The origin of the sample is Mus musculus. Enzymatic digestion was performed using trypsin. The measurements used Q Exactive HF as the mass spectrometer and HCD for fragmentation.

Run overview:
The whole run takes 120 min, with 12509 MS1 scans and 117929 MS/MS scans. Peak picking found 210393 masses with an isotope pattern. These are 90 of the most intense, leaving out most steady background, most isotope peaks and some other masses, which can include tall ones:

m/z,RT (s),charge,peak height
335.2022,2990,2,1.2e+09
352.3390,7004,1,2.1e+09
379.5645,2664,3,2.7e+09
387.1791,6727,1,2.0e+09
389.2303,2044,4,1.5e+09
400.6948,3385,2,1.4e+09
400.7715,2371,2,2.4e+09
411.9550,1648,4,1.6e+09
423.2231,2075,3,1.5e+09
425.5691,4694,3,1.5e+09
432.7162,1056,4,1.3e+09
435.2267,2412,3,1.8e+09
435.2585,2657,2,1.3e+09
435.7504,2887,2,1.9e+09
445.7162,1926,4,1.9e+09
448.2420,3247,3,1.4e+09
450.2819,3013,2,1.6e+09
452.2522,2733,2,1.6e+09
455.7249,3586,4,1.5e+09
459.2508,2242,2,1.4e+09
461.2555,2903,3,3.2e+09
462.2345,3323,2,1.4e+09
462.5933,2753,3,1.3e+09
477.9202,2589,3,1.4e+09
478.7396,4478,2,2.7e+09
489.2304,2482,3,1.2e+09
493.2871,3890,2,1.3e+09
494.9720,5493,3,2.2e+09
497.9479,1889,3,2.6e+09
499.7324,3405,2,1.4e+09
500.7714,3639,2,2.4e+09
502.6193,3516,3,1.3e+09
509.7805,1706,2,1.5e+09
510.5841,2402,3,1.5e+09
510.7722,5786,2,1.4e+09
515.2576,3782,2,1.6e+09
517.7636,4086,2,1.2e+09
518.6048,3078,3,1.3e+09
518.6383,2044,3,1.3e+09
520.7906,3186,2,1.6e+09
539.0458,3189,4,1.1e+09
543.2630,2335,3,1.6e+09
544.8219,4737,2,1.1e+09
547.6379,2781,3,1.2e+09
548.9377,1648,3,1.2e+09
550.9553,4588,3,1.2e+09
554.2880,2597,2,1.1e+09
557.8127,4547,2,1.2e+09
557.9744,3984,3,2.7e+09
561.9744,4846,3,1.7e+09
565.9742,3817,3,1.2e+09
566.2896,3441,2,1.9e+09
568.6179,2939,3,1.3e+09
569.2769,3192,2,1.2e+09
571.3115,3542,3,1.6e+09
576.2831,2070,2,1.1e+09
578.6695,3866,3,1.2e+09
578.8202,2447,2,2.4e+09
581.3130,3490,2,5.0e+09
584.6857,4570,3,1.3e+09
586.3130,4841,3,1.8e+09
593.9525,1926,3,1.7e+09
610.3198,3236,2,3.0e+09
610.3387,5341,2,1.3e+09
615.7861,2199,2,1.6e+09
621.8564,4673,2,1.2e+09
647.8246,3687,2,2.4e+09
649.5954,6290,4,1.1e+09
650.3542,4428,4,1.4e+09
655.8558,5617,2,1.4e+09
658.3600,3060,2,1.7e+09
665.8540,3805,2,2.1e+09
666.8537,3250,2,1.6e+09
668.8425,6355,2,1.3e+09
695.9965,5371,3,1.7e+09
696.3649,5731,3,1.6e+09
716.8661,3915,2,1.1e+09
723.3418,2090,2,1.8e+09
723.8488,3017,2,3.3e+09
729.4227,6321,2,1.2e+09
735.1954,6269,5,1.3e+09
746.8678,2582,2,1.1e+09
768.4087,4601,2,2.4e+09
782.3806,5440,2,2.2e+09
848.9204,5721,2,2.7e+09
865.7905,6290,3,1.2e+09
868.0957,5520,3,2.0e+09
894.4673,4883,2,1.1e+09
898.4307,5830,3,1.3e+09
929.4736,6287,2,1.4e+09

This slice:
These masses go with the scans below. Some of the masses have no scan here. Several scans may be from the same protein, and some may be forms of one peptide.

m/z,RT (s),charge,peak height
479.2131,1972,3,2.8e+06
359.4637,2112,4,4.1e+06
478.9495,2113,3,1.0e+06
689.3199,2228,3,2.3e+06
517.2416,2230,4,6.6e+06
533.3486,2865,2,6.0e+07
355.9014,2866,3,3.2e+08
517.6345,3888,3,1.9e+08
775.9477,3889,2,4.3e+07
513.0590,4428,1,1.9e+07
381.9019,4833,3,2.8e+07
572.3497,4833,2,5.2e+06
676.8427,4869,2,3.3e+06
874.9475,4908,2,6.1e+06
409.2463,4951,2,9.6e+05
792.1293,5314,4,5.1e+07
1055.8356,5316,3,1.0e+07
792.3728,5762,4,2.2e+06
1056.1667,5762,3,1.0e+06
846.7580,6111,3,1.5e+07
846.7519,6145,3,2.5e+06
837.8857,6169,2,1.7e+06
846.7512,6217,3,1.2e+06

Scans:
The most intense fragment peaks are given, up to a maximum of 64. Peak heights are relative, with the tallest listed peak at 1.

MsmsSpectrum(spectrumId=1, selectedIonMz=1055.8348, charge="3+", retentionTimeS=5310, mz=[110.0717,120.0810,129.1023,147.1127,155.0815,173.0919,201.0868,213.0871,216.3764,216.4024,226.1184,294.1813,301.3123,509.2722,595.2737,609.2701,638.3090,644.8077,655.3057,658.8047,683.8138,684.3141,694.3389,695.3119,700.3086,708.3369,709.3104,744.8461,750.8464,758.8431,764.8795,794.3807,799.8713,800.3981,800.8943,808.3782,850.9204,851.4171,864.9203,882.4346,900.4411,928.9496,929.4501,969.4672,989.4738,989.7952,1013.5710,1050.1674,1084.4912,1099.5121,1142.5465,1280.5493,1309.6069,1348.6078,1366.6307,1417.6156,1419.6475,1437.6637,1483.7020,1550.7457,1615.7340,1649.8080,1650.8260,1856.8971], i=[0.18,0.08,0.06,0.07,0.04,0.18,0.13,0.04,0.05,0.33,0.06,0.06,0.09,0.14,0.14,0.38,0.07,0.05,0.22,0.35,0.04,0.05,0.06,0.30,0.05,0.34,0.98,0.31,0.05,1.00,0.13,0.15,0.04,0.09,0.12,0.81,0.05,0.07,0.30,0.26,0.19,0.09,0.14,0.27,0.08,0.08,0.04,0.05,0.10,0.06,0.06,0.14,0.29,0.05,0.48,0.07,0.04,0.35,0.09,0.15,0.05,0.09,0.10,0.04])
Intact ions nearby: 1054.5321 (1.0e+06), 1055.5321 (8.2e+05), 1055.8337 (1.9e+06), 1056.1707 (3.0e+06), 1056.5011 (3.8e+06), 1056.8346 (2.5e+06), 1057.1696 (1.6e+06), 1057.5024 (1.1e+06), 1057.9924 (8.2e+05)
Peaks accounted for: 147.1127 y1 | 294.1813 y2 | 509.2722 y5 | 638.3090 y6 | 882.4346 y8 | 969.4672 y9 | 1084.4912 y10 | 1309.6069 y12 | 655.3057 y12^2 | 1366.6307 y13 | 683.8138 y13^2 | 1437.6637 y14 | 1550.7457 y15 | 1649.8080 y16 | 201.0868 b2 | 1280.5493 b11 | 1417.6156 b12 | 709.3104 b12^2 | 758.8431 b13^2 | 808.3782 b14^2 | 864.9203 b15^2 | 900.4411 b16^2 | 1856.8971 b17 | 928.9496 b17^2 | 129.1023 y1-H2O | 1348.6078 y13-H2O | 1419.6475 y14-H2O | 700.3086 b12-H2O^2 | 799.8713 b14-NH3^2 | 173.0919 a2 | 1050.1674 prec-NH3^3 | 155.0815 int GP | 213.0871 int PD | 226.1184 int PQ | 110.0717 immonium H | 120.0810 immonium F | 684.3141 y13^2+i | 929.4501 b17^2+i
Sequence: AEPDESNARYFHVVIAGPQDSPFEGGTFK - 0.99
Protein: Ubiquitin-conjugating enzyme E2 N (Ube2n, P61089)

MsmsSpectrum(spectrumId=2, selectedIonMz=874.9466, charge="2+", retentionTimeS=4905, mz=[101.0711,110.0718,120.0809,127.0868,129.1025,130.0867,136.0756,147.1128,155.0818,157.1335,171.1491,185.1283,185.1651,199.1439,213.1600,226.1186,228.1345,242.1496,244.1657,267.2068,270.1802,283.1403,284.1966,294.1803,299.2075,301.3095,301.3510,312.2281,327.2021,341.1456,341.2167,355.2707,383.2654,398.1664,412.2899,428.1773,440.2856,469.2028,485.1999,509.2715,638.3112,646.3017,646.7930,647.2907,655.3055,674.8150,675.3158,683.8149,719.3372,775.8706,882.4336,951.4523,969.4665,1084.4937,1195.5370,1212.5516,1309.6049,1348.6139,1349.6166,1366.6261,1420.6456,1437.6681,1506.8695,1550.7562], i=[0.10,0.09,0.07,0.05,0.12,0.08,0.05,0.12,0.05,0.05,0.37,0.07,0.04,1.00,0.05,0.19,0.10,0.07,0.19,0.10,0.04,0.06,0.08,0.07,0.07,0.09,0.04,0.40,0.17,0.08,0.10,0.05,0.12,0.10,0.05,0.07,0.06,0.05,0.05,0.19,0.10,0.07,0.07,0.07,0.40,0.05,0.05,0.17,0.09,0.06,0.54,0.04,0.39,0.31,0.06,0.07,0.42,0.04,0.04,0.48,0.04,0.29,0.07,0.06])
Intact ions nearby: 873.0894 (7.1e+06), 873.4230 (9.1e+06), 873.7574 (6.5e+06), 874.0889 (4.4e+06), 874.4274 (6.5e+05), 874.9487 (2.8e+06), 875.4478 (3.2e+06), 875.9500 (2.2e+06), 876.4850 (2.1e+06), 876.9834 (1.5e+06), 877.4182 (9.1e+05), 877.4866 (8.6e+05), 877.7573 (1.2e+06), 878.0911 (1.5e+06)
Compared with scan 1, the neutral mass is about 1416.60 Da lighter. Recurring here: that scan's y9, y10, y12, y12^2, y13, y13^2, y14 and y15. Moved by the same mass: that scan's b17 to 440.2856 (b5 here).
Peaks accounted for: 147.1128 y1 | 294.1803 y2 | 509.2715 y5 | 638.3112 y6 | 882.4336 y8 | 969.4665 y9 | 1084.4937 y10 | 1212.5516 y11 | 1309.6049 y12 | 655.3055 y12^2 | 1366.6261 y13 | 683.8149 y13^2 | 1437.6681 y14 | 719.3372 y14^2 | 1550.7562 y15 | 775.8706 y15^2 | 199.1439 b2 | 312.2281 b3 | 383.2654 b4 | 440.2856 b5 | 129.1025 y1-H2O | 130.0867 y1-NH3 | 951.4523 y9-H2O | 646.3017 y12-H2O^2 | 646.7930 y12-NH3^2 | 1348.6139 y13-H2O | 674.8150 y13-H2O^2 | 1420.6456 y14-NH3 | 171.1491 a2 | 355.2707 a4 | 412.2899 a5 | 127.0868 int GP-CO | 155.0818 int GP | 157.1335 int IA-CO | 185.1283 int IA | 185.1651 int VI-CO | 213.1600 int VI | 226.1186 int PQ | 242.1496 int IAG | 283.1403 int GPQ | 284.1966 int VIA | 341.1456 int PQD | 341.2167 int VIAG | 398.1664 int GPQD | 428.1773 int PQDS | 101.0711 immonium Q | 120.0809 immonium F | 647.2907 y12-NH3^2+i | 675.3158 y13-H2O^2+i | 1349.6166 y13-H2O+i
Sequence: VVIAGPQDSPFEGGTFK - 0.99
Protein: Ubiquitin-conjugating enzyme E2 N (Ube2n, P61089)

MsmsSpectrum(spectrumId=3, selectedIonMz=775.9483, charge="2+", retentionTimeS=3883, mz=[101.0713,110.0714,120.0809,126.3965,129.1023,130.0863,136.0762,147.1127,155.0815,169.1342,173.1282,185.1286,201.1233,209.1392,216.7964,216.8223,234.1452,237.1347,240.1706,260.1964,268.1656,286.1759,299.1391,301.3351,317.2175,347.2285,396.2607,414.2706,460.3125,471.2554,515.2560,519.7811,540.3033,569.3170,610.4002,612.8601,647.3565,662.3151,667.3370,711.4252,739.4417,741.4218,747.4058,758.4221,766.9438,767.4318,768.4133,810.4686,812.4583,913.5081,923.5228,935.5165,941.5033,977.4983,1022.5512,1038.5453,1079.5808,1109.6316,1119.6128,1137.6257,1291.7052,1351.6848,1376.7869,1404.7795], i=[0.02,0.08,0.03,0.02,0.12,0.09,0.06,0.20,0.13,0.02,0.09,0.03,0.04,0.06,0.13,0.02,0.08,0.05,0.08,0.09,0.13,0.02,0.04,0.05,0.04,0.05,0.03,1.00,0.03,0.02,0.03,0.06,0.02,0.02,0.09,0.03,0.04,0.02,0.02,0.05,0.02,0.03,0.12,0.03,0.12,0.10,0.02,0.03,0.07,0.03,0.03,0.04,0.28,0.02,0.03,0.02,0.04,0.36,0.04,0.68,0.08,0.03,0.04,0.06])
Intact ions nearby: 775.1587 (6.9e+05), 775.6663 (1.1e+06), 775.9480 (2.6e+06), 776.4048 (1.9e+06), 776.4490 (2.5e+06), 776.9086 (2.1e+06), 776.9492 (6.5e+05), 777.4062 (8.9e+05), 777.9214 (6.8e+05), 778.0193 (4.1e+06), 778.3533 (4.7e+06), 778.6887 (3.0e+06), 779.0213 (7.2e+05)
Peaks accounted for: 147.1127 y1 | 260.1964 y2 | 317.2175 y3 | 414.2706 y4 | 810.4686 y8 | 711.4252 y13^2 | 515.2560 b4 | 741.4218 b6 | 812.4583 b7 | 941.5033 b8 | 471.2554 b8^2 | 519.7811 b9^2 | 1137.6257 b10 | 569.3170 b10^2 | 1291.7052 b12 | 1404.7795 b13 | 129.1023 y1-H2O | 130.0863 y1-NH3 | 396.2607 y4-H2O | 1119.6128 b10-H2O | 913.5081 a8 | 1109.6316 a10 | 1376.7869 a13 | 766.9438 prec-H2O^2 | 767.4318 prec-NH3^2 | 155.0815 int PG | 185.1286 int LA | 268.1656 int PGI | 101.0713 immonium Q
Sequence: ETQRLLAEPVPGIK - 0.99
Protein: Ubiquitin-conjugating enzyme E2 N (Ube2n, P61089)

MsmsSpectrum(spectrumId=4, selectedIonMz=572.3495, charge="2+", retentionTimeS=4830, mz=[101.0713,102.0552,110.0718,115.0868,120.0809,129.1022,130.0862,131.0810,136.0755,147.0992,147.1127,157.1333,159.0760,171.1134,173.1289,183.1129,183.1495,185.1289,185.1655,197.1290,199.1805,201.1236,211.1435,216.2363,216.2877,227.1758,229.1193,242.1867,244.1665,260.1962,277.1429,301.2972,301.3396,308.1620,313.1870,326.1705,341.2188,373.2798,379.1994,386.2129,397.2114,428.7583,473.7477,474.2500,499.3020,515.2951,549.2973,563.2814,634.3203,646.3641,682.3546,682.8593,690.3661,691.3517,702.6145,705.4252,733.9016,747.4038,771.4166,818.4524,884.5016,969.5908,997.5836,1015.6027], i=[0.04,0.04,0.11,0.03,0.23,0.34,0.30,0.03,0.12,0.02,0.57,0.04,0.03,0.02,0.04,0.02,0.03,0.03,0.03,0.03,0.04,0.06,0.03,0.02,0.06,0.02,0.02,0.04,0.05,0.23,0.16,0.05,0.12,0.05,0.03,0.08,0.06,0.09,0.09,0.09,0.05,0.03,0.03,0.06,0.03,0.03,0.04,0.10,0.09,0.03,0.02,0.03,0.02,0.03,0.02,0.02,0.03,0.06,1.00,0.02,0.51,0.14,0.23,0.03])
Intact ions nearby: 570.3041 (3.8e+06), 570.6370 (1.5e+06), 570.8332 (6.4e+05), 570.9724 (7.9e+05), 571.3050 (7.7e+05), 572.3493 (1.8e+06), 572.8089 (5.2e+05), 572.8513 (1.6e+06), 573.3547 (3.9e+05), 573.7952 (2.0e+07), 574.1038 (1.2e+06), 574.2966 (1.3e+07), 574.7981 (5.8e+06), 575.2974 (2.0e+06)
Peaks accounted for: 147.1127 y1 | 260.1962 y2 | 373.2798 y3 | 171.1134 b2 | 771.4166 b7 | 386.2129 b7^2 | 884.5016 b8 | 997.5836 b9 | 499.3020 b9^2 | 129.1022 y1-H2O | 130.0862 y1-NH3 | 242.1867 y2-H2O | 969.5908 a9 | 199.1805 int IL-CO | 201.1236 int LD-CO | 227.1758 int IL | 229.1193 int LD
Sequence: LGRICLDILK - 0.90
Protein: Ubiquitin-conjugating enzyme E2 N (Ube2n, P61089)

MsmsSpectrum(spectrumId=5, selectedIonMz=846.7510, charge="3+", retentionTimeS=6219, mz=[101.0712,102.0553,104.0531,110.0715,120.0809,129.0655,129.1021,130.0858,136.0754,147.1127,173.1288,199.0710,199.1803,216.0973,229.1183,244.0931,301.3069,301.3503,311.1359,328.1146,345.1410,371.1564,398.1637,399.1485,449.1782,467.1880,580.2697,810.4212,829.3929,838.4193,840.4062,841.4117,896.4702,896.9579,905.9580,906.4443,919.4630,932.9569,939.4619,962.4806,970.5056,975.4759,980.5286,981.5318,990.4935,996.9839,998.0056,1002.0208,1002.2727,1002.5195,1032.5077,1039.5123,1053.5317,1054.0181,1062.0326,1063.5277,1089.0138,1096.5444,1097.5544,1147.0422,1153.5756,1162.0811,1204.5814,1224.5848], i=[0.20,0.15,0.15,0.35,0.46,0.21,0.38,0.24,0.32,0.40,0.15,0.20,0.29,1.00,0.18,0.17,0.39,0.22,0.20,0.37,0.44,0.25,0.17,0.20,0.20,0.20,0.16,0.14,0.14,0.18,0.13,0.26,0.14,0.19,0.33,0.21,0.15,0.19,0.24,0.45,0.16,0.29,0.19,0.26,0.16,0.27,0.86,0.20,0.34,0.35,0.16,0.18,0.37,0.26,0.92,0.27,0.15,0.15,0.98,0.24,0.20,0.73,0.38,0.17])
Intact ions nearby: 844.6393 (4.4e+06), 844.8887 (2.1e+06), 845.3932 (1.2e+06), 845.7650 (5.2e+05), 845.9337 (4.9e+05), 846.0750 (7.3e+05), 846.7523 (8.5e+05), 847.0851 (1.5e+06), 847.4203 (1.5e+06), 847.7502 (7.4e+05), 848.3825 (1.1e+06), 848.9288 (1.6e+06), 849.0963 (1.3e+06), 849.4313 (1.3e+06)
Peaks accounted for: 1096.5444 y9 | 841.4117 y14^2 | 905.9580 y15^2 | 962.4806 y16^2 | 998.0056 y17^2 | 1062.0326 y18^2 | 1097.5544 y19^2 | 1162.0811 y20^2 | 216.0973 b2 | 345.1410 b3 | 1147.0422 b20^2 | 229.1183 y2-NH3 | 896.9579 y15-H2O^2 | 1053.5317 y18-NH3^2 | 1153.5756 y20-NH3^2 | 199.0710 b2-NH3 | 328.1146 b3-NH3 | 398.1637 b4-H2O | 399.1485 b4-NH3 | 244.0931 int NE | 101.0712 immonium Q | 102.0553 immonium E | 104.0531 immonium M | 136.0754 immonium Y
Sequence: TNEAQAIETARAWTRLYAMN(deam)NI - 0.35 or TNEAQAIETARAWTRLYAMNN(deam)I - 0.05 or anything else - 0.60
Protein: Ubiquitin-conjugating enzyme E2 N (Ube2n, P61089), if the peptide is right

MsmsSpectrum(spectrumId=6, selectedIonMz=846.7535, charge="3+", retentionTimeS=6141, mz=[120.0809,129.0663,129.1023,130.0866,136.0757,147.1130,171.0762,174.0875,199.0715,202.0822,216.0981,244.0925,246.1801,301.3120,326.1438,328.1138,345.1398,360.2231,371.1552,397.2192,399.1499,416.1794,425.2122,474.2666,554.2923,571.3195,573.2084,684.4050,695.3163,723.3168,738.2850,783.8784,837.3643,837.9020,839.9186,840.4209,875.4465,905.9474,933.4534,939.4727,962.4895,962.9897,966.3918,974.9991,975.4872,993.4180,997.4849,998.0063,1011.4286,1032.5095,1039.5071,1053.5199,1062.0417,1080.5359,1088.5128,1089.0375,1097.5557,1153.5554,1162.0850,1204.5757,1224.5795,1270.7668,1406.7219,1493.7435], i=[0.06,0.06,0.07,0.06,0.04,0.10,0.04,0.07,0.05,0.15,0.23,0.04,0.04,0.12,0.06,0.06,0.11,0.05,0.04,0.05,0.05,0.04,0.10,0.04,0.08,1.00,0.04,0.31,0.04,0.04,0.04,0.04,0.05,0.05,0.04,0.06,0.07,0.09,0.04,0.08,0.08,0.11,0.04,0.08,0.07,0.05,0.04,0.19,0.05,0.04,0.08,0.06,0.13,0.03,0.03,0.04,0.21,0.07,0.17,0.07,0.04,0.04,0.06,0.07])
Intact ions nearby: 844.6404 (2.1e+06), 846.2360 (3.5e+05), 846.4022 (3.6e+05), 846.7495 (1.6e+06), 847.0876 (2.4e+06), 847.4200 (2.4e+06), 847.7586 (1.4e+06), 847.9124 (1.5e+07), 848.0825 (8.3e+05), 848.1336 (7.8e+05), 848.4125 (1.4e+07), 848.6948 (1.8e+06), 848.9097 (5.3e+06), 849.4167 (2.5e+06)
Peaks accounted for: 905.9474 y15^2 | 962.4895 y16^2 | 998.0063 y17^2 | 1062.0417 y18^2 | 1097.5557 y19^2 | 1162.0850 y20^2 | 216.0981 b2 | 345.1398 b3 | 416.1794 b4 | 1053.5199 y18-NH3^2 | 1089.0375 y19-NH3^2 | 1153.5554 y20-NH3^2 | 199.0715 b2-NH3 | 328.1138 b3-NH3 | 399.1499 b4-NH3 | 1080.5359 b19-H2O^2 | 136.0757 immonium Y | 962.9897 y16^2+i
Sequence: TNEAQAIETARAWTRLYAMNN(deam)I - 0.20 or TNEAQAIETARAWTRLYAMN(deam)NI - 0.15 or anything else - 0.65
Protein: Ubiquitin-conjugating enzyme E2 N (Ube2n, P61089), if the peptide is right

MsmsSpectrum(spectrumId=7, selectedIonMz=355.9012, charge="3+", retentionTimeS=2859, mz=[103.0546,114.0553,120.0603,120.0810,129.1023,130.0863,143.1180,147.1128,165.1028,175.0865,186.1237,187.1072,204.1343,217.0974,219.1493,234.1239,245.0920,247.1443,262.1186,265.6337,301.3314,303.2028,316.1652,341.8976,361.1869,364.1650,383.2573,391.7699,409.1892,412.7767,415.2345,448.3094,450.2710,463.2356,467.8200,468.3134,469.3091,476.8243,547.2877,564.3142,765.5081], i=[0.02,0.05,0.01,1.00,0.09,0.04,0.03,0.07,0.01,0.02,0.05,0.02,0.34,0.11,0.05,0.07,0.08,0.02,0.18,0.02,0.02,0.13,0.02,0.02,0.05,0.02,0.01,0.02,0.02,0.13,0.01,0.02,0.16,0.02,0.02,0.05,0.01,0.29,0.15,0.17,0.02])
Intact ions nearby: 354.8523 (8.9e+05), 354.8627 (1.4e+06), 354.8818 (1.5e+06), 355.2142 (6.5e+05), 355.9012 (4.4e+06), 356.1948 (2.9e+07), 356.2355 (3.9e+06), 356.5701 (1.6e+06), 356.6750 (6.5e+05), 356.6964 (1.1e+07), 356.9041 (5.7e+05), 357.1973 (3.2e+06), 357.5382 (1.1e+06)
Peaks accounted for: 147.1128 y1 | 391.7699 y6^2 | 448.3094 y7^2 | 476.8243 y8^2 | 114.0553 b1 | 129.1023 y1-H2O | 130.0863 y1-NH3 | 765.5081 y6-NH3 | 383.2573 y6-NH3^2 | 468.3134 y8-NH3^2
Sequence: (ac)-AGLPRRIIK - 0.99
Protein: Ubiquitin-conjugating enzyme E2 N (Ube2n, P61089)

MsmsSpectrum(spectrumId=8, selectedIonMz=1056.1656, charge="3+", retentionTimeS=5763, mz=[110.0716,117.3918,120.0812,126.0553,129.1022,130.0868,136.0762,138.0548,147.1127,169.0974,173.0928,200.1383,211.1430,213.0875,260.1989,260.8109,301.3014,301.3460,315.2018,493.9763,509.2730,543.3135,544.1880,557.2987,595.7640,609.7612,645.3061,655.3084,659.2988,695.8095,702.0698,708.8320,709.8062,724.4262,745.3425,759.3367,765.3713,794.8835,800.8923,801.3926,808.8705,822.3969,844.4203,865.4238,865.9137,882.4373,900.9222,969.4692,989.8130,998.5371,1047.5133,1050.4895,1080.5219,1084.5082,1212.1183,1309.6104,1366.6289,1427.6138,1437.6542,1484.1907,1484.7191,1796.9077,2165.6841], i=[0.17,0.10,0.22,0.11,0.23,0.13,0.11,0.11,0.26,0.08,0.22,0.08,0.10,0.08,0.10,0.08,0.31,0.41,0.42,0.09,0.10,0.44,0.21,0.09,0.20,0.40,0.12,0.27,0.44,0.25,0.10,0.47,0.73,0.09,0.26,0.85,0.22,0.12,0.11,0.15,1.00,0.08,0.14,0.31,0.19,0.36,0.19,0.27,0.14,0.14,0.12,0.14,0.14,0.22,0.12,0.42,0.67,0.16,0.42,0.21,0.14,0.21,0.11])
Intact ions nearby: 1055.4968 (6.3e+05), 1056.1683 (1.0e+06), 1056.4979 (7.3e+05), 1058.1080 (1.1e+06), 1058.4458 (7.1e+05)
Relative to scan 1, the neutral mass is about 0.99 Da heavier. Recurring here: scan 1's y5, y8, y9, y10, y12, y12^2, y13 and y14. Shifted by that mass, divided by the ion's charge: that scan's b12^2 to 709.8062, b13^2 to 759.3367, b14^2 to 808.8705, b15^2 to 865.4238, b16^2 to 900.9222.
Peaks accounted for: 147.1127 y1 | 509.2730 y5 | 882.4373 y8 | 969.4692 y9 | 1084.5082 y10 | 1309.6104 y12 | 655.3084 y12^2 | 1366.6289 y13 | 1437.6542 y14 | 1212.1183 y22^2 | 709.8062 b12^2 | 759.3367 b13^2 | 808.8705 b14^2 | 865.4238 b15^2 | 900.9222 b16^2 | 129.1022 y1-H2O | 130.0868 y1-NH3 | 173.0928 a2 | 1050.4895 prec-NH3^3 | 213.0875 int PD | 544.1880 int PDESN(deam) | 110.0716 immonium H | 120.0812 immonium F | 136.0762 immonium Y
Sequence: AEPDESN(deam)ARYFHVVIAGPQDSPFEGGTFK - 0.75 or anything else - 0.25
Protein: Ubiquitin-conjugating enzyme E2 N (Ube2n, P61089), if the peptide is right

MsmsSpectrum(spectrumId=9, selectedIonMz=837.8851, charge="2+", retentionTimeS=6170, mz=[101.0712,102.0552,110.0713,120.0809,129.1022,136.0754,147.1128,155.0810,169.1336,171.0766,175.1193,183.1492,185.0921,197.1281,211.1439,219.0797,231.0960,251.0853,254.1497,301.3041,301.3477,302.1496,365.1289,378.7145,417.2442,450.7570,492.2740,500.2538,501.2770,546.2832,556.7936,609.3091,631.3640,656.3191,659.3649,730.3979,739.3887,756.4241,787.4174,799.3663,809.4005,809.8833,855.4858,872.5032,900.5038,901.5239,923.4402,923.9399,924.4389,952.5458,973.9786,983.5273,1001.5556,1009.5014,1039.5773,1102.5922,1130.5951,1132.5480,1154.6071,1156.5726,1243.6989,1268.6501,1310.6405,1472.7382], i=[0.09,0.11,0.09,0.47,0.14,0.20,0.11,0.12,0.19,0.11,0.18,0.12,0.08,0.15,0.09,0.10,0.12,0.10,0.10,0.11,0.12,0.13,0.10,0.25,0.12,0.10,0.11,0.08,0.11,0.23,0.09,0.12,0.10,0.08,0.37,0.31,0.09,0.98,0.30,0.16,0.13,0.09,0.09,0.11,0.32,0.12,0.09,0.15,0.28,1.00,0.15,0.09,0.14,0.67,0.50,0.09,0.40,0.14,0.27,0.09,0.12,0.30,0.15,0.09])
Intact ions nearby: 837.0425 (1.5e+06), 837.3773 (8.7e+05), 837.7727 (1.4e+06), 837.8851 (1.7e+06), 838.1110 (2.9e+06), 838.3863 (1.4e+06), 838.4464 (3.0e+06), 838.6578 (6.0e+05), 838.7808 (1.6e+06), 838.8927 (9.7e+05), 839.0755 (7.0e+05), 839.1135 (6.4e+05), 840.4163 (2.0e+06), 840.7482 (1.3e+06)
Peaks accounted for: 147.1128 y1 | 799.3663 y7 | 1009.5014 y9 | 1156.5726 y10 | 1310.6405 y12 | 251.0853 b2 | 365.1289 b3 | 129.1022 y1-H2O | 120.0809 immonium F | 136.0754 immonium Y
Sequence: FCNPGFPIGCYITDK - 0.90
Protein: Transmembrane 9 superfamily member 2 (Tm9sf2, P58021)

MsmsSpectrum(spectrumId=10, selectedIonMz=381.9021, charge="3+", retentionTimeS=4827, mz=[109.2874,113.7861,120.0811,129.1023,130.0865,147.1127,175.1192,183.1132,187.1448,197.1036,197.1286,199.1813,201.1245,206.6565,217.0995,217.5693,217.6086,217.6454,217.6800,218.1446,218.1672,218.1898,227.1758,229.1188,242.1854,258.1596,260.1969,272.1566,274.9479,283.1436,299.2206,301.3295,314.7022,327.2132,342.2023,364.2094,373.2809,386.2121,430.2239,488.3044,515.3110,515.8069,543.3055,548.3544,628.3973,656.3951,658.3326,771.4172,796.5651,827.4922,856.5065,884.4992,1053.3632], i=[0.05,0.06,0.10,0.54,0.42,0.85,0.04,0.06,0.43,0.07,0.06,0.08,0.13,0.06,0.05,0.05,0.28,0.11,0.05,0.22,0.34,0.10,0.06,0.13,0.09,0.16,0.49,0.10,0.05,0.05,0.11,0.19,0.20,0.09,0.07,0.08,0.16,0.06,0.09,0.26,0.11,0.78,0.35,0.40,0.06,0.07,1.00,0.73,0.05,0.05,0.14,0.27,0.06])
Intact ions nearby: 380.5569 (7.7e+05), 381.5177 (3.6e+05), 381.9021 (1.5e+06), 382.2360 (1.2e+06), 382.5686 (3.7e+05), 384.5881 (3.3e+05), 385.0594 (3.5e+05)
Same neutral mass as scan 4, in a different charge state and at about the same time. Recurring here: that scan's b7, b7^2, b8, y1, y2 and y3.
Peaks accounted for: 147.1127 y1 | 260.1969 y2 | 373.2809 y3 | 187.1448 y3^2 | 488.3044 y4 | 515.8069 y9^2 | 327.2132 b3 | 543.3055 b5 | 272.1566 b5^2 | 656.3951 b6 | 771.4172 b7 | 386.2121 b7^2 | 884.4992 b8 | 129.1023 y1-H2O | 130.0865 y1-NH3 | 242.1854 y2-H2O | 299.2206 a3 | 515.3110 a5 | 628.3973 a6 | 856.5065 a8 | 199.1813 int IL-CO | 201.1245 int LD-CO | 217.0995 int IC | 227.1758 int IL | 229.1188 int LD | 342.2023 int LDI | 430.2239 int GRIC
Sequence: LGRICLDILK - 0.99
Protein: Ubiquitin-conjugating enzyme E2 N (Ube2n, P61089)

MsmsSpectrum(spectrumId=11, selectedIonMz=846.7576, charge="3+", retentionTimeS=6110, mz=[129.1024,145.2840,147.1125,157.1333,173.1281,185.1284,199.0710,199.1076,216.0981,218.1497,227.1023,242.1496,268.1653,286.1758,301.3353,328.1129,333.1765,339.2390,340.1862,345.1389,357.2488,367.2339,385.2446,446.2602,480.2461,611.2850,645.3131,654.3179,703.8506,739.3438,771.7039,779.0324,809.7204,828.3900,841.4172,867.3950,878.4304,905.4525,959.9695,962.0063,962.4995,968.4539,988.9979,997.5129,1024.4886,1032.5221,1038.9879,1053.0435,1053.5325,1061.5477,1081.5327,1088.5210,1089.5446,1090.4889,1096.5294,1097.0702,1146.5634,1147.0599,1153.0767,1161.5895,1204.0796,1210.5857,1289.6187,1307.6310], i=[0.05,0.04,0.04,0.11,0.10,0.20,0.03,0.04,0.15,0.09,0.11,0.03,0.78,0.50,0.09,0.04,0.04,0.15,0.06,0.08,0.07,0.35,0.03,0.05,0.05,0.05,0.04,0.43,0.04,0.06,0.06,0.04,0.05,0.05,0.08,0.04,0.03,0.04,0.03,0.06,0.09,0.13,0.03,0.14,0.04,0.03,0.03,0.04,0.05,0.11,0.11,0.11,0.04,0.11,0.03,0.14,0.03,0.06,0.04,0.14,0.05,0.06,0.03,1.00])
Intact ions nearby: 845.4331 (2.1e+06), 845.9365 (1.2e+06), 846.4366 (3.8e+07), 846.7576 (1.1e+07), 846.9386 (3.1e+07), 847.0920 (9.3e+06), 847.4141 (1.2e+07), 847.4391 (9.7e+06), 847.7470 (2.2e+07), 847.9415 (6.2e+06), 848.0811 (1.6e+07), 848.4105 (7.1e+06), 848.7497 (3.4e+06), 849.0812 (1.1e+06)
Peaks accounted for: 905.4525 y15^2 | 962.0063 y16^2 | 997.5129 y17^2 | 1061.5477 y18^2 | 1097.0702 y19^2 | 1161.5895 y20^2 | 216.0981 b2 | 345.1389 b3 | 1089.5446 b19^2 | 1146.5634 b20^2 | 988.9979 y17-NH3^2 | 1053.0435 y18-NH3^2 | 1153.0767 y20-NH3^2 | 199.0710 b2-NH3 | 328.1129 b3-NH3 | 841.4172 b15-H2O^2 | 962.4995 y16^2+i | 1147.0599 b20^2+i
Sequence: TNEAQAIETARAWTRLYAMNNI isolated at M+1 - 0.90
Protein: Ubiquitin-conjugating enzyme E2 N (Ube2n, P61089)

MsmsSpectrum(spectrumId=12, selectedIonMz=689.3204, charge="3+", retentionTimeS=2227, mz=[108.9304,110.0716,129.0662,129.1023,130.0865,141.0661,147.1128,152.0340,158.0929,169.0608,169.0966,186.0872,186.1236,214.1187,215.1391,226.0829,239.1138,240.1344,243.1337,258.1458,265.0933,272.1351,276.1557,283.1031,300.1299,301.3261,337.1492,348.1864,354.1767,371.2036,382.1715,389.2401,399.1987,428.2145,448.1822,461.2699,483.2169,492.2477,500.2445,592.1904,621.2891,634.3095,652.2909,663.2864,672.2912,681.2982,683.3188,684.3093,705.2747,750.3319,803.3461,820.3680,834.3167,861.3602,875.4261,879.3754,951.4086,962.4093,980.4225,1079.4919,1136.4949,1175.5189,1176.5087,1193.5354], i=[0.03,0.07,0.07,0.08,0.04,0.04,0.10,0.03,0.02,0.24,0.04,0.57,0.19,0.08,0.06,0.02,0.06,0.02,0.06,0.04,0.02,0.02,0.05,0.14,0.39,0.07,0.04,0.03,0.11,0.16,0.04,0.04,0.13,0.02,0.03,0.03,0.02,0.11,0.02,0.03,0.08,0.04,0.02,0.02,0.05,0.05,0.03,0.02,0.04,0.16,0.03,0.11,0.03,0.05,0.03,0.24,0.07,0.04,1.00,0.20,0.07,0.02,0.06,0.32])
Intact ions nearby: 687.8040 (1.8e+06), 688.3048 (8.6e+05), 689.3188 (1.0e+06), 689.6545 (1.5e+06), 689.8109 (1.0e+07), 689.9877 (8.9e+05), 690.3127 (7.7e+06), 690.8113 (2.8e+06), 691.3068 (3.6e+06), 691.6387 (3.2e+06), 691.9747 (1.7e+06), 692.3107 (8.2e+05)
Peaks accounted for: 147.1128 y1 | 348.1864 y3 | 461.2699 y4 | 354.1767 y6^2 | 875.4261 y8 | 239.1138 b2 | 803.3461 b15^2 | 129.1023 y1-H2O | 130.0865 y1-NH3 | 951.4086 b18-H2O^2 | 683.3188 prec-H2O^3 | 110.0716 immonium H
Sequence: HTHIDKPDCSGPAMDISNK - 0.90
Protein: Transmembrane 9 superfamily member 2 (Tm9sf2, P58021)
Apparently also in the isolation window: GQNVTEEECLEK, charge 2, m/z 689.81; its peaks: 186.0872 b2 | 276.1557 y2 | 300.1299 b3 | 389.2401 y3 | 399.1987 b4 | 492.2477 y4 | 500.2445 b5 | 621.2891 y5 | 750.3319 y6 | 879.3754 y7 | 980.4225 y8 | 1079.4919 y9 | 1193.5354 y10

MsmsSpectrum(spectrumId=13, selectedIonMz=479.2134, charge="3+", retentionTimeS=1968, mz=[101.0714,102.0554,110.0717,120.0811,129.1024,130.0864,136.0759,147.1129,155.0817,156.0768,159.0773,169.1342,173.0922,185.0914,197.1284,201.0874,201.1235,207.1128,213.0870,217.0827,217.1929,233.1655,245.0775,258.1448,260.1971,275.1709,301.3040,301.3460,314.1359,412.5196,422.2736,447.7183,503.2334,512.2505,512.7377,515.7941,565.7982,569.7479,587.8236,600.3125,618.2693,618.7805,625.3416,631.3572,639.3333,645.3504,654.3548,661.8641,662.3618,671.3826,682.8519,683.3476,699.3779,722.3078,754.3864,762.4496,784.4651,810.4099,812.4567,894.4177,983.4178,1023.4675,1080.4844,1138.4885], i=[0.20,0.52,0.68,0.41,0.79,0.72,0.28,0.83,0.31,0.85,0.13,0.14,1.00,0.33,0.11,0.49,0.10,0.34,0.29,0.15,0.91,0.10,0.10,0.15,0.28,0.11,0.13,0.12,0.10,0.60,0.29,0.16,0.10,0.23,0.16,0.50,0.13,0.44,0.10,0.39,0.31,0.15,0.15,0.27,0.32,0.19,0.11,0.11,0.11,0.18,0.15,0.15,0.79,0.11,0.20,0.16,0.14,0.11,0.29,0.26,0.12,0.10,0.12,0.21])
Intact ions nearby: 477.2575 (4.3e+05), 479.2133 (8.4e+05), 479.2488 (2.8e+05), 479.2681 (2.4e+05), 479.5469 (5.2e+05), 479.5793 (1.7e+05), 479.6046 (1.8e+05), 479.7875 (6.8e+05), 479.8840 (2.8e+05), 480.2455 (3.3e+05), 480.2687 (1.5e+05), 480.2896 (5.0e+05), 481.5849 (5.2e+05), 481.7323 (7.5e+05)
Peaks accounted for: 156.0768 y1 | 894.4177 y7 | 447.7183 y7^2 | 1023.4675 y8 | 1138.4885 y9 | 569.7479 y9^2 | 618.2693 y10^2 | 412.5196 y10^3 | 201.0874 b2 | 503.2334 y8-H2O^2 | 173.0922 a2 | 102.0554 immonium E | 110.0717 immonium H | 120.0811 immonium F | 136.0759 immonium Y
Sequence: AEPDESNARYFH - 0.75 or anything else - 0.25
Protein: Ubiquitin-conjugating enzyme E2 N (Ube2n, P61089), if the peptide is right

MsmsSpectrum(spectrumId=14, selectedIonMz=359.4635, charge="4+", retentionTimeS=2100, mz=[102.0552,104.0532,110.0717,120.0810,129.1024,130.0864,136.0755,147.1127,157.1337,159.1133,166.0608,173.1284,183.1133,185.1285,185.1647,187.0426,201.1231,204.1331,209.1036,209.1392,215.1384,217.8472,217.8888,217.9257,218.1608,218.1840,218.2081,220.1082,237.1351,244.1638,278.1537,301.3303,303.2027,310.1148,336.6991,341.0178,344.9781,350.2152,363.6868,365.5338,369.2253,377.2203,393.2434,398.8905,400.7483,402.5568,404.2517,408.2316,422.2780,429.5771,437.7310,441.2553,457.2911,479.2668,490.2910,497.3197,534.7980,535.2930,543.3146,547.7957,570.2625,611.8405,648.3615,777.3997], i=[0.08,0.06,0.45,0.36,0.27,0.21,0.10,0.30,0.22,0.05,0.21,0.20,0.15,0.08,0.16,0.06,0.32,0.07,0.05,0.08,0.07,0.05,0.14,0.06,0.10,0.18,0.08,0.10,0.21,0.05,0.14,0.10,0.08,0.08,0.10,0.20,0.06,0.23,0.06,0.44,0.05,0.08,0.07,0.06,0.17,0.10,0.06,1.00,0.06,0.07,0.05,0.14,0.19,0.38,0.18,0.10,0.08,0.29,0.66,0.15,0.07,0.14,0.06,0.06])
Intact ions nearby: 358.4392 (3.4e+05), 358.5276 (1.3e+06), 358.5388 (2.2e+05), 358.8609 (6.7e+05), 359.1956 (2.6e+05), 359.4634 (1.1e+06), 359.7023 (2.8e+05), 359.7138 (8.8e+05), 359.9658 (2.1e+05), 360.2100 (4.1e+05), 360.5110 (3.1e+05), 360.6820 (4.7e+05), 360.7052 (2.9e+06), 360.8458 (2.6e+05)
Peaks accounted for: 147.1127 y1 | 497.3197 y4 | 400.7483 y6^2 | 457.2911 y7^2 | 543.3146 y9^2 | 611.8405 y10^2 | 408.2316 y10^3 | 441.2553 y11^3 | 350.2152 b3 | 129.1024 y1-H2O | 130.0864 y1-NH3 | 534.7980 y9-NH3^2 | 185.1647 a2 | 209.1392 int VH-CO | 237.1351 int VH | 310.1148 int HGD | 110.0717 immonium H | 120.0810 immonium F
Sequence: LVHGDIFRPPRK - 0.99
Protein: Transmembrane 9 superfamily member 2 (Tm9sf2, P58021)

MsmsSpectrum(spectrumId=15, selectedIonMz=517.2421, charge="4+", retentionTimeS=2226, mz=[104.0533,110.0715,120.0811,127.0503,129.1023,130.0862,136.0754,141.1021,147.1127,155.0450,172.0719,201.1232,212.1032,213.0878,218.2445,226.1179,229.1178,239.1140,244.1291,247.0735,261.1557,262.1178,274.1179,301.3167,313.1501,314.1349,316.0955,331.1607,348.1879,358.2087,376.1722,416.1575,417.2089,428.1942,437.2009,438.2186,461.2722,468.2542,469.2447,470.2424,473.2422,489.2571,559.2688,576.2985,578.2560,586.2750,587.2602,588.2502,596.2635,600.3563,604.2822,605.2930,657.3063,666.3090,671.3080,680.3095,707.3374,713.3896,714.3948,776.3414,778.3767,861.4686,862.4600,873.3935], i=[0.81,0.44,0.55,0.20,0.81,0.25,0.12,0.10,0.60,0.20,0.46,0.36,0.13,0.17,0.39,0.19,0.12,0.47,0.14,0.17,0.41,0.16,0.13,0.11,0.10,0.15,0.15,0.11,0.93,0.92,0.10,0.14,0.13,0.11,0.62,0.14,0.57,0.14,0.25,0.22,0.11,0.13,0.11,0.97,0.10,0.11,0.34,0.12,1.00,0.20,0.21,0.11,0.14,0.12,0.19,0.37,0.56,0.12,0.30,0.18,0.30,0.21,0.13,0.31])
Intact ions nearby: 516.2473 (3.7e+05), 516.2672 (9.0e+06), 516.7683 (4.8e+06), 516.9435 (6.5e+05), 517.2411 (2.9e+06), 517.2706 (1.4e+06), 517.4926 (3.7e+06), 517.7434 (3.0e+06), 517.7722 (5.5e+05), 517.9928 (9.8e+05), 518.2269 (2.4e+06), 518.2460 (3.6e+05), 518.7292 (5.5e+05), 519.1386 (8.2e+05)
The same neutral mass as scan 12, at another charge and at about the same time. Shared peaks include that scan's b2, y1, y3 and y4.
Peaks accounted for: 147.1127 y1 | 261.1557 y2 | 348.1879 y3 | 461.2722 y4 | 576.2985 y5 | 707.3374 y6 | 778.3767 y7 | 438.2186 y8^2 | 239.1140 b2 | 376.1722 b3 | 489.2571 b4 | 604.2822 b5 | 596.2635 b11^2 | 680.3095 b13^2 | 129.1023 y1-H2O | 130.0862 y1-NH3 | 244.1291 y2-NH3 | 331.1607 y3-NH3 | 559.2688 y5-NH3 | 586.2750 b5-H2O | 587.2602 b11-H2O^2 | 671.3080 b13-H2O^2 | 201.1232 int IS | 213.0878 int PD | 226.1179 int GPA | 229.1178 int ID | 247.0735 int MD | 313.1501 int SGPA | 316.0955 int PDC | 104.0533 immonium M | 110.0715 immonium H
Sequence: HTHIDKPDCSGPAMDISNK - 0.99
Protein: Transmembrane 9 superfamily member 2 (Tm9sf2, P58021)

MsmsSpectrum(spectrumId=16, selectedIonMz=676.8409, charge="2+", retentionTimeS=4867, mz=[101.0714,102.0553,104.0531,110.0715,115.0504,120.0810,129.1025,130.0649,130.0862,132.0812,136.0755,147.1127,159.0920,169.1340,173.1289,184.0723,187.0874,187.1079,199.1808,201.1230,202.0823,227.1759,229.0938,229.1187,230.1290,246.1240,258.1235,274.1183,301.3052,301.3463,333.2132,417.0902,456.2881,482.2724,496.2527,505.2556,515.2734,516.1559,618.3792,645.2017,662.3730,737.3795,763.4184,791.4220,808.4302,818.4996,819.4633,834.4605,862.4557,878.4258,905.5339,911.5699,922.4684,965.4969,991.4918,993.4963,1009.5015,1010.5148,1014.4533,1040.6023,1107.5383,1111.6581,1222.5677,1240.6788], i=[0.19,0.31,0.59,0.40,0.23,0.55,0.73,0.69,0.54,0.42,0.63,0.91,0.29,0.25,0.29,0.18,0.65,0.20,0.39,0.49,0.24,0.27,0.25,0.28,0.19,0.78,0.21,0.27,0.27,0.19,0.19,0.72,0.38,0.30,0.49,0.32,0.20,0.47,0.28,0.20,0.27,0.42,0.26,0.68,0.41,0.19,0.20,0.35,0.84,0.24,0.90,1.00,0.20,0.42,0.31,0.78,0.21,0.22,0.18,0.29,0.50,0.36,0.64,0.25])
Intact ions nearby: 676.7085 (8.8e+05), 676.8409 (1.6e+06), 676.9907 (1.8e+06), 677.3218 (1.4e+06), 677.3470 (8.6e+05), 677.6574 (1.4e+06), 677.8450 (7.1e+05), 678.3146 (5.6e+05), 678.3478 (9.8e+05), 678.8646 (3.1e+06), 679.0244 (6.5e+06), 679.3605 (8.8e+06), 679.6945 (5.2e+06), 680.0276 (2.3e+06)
Peaks accounted for: 258.1235 b2 | 515.2734 b4 | 791.4220 b6 | 862.4557 b7 | 993.4963 b8 | 1107.5383 b9 | 229.1187 y2-NH3 | 230.1290 a2 | 834.4605 a7 | 965.4969 a8 | 104.0531 immonium M | 136.0755 immonium Y | 159.0920 immonium W
Sequence: AWTRLYAMNNI - 0.99
Protein: Ubiquitin-conjugating enzyme E2 N (Ube2n, P61089)

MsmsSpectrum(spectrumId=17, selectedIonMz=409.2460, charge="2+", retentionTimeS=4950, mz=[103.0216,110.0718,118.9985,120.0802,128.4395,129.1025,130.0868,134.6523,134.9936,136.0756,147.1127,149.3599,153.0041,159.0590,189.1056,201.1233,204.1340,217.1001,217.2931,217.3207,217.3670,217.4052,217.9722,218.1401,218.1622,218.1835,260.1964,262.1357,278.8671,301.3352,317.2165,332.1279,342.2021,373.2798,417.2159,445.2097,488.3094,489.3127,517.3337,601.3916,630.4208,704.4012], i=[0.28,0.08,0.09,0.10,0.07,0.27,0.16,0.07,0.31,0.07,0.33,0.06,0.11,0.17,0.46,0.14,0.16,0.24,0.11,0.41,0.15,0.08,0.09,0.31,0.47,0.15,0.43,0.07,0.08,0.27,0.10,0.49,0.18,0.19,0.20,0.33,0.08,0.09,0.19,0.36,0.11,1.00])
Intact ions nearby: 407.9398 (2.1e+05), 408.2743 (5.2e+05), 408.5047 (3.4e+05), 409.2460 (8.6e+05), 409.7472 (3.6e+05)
Compared with scan 4, this peptide measures about 326.21 Da lighter. Recurring here: scan 4's y1, y2 and y3. Moved by the same mass: that scan's b7 to 445.2097 (b4 here).
Peaks accounted for: 147.1127 y1 | 260.1964 y2 | 373.2798 y3 | 488.3094 y4 | 601.3916 y5 | 704.4012 y6 | 217.1001 b2 | 445.2097 b4 | 129.1025 y1-H2O | 130.0868 y1-NH3 | 189.1056 a2 | 417.2159 a4 | 332.1279 int CLD | 342.2021 int LDI
Sequence: ICLDILK - 0.75 or LCLDLLK - 0.25
Protein: Ubiquitin-conjugating enzyme E2 N (Ube2n, P61089) (or a close relative)

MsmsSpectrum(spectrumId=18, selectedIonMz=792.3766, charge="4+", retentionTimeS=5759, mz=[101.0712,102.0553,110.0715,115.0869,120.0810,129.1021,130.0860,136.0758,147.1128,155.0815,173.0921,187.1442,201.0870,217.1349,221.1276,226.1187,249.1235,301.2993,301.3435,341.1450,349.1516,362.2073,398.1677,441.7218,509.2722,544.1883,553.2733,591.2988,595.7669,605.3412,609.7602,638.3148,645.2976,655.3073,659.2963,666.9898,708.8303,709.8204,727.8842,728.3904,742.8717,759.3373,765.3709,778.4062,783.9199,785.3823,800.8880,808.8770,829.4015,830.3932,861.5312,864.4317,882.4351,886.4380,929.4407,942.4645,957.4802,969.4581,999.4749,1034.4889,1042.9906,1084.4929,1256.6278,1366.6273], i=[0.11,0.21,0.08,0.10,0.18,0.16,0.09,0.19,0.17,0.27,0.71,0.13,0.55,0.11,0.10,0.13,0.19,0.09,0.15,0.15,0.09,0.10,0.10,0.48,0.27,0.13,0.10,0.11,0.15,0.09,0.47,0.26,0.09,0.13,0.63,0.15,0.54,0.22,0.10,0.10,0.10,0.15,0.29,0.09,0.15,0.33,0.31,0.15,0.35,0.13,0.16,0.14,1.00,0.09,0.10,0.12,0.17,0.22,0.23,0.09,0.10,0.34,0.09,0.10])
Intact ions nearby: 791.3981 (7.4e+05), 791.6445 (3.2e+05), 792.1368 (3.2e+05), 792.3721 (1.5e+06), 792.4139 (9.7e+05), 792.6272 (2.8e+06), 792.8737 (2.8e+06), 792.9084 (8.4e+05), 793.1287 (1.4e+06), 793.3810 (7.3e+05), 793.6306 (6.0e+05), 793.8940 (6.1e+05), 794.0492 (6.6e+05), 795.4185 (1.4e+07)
Peaks accounted for: 147.1128 y1 | 509.2722 y5 | 638.3148 y6 | 785.3823 y7 | 882.4351 y8 | 441.7218 y8^2 | 1084.4929 y10 | 655.3073 y12^2 | 1366.6273 y13 | 201.0870 b2 | 759.3373 b13^2 | 808.8770 b14^2 | 929.4407 b17^2 | 129.1021 y1-H2O | 130.0860 y1-NH3 | 864.4317 y8-H2O | 173.0921 a2 | 155.0815 int GP | 221.1276 int TF-CO | 226.1187 int PQ | 249.1235 int TF | 341.1450 int PQD | 398.1677 int GPQD | 544.1883 int PDESN(deam) | 101.0712 immonium Q | 102.0553 immonium E | 110.0715 immonium H | 120.0810 immonium F | 136.0758 immonium Y
Sequence: AEPDESN(deam)ARYFHVVIAGPQDSPFEGGTFK - 0.35 or anything else - 0.65
Protein: Ubiquitin-conjugating enzyme E2 N (Ube2n, P61089), if the peptide is right

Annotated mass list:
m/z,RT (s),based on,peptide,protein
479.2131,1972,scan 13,AEPDESNARYFH (uncertain),"Ube2n, if the peptide is right"
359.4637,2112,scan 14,LVHGDIFRPPRK,Tm9sf2
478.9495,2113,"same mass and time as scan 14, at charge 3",LVHGDIFRPPRK,Tm9sf2
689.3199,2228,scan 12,HTHIDKPDCSGPAMDISNK,Tm9sf2
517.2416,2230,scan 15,HTHIDKPDCSGPAMDISNK,Tm9sf2
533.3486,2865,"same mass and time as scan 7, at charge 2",(ac)-AGLPRRIIK,Ube2n
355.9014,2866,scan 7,(ac)-AGLPRRIIK,Ube2n
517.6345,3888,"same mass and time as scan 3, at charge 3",ETQRLLAEPVPGIK,Ube2n
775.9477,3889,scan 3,ETQRLLAEPVPGIK,Ube2n
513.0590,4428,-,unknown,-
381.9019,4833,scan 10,LGRICLDILK,Ube2n
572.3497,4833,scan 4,LGRICLDILK,Ube2n
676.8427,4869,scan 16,AWTRLYAMNNI,Ube2n
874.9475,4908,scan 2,VVIAGPQDSPFEGGTFK,Ube2n
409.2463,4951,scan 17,ICLDILK (I or L uncertain),Ube2n (or a close relative)
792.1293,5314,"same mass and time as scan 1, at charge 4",AEPDESNARYFHVVIAGPQDSPFEGGTFK,Ube2n
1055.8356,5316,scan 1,AEPDESNARYFHVVIAGPQDSPFEGGTFK,Ube2n
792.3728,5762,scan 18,AEPDESN(deam)ARYFHVVIAGPQDSPFEGGTFK (only a guess),"Ube2n, if the peptide is right"
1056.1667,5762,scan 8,AEPDESN(deam)ARYFHVVIAGPQDSPFEGGTFK (uncertain),"Ube2n, if the peptide is right"
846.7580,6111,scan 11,TNEAQAIETARAWTRLYAMNNI isolated at M+1,Ube2n
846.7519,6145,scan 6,TNEAQAIETARAWTRLYAMNN(deam)I (only a guess),"Ube2n, if the peptide is right"
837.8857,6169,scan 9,FCNPGFPIGCYITDK,Tm9sf2
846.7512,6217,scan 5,TNEAQAIETARAWTRLYAMN(deam)NI (only a guess),"Ube2n, if the peptide is right"

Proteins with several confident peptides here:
- Scans 1, 2, 3, 4, 7, 10, 11, 16 and 17: 8 peptides of Ubiquitin-conjugating enzyme E2 N (Ube2n, P61089). These scans cover residues 2-53, 83-92 and 131-152 of its 152 residues. 1 of the peptides could also come from a close relative. Scans 5, 6, 8, 13 and 18 may belong here too.
- Scans 9, 12, 14 and 15: 3 peptides of Transmembrane 9 superfamily member 2 (Tm9sf2, P58021). These scans cover residues 172-186, 241-259 and 349-360 of its 662 residues.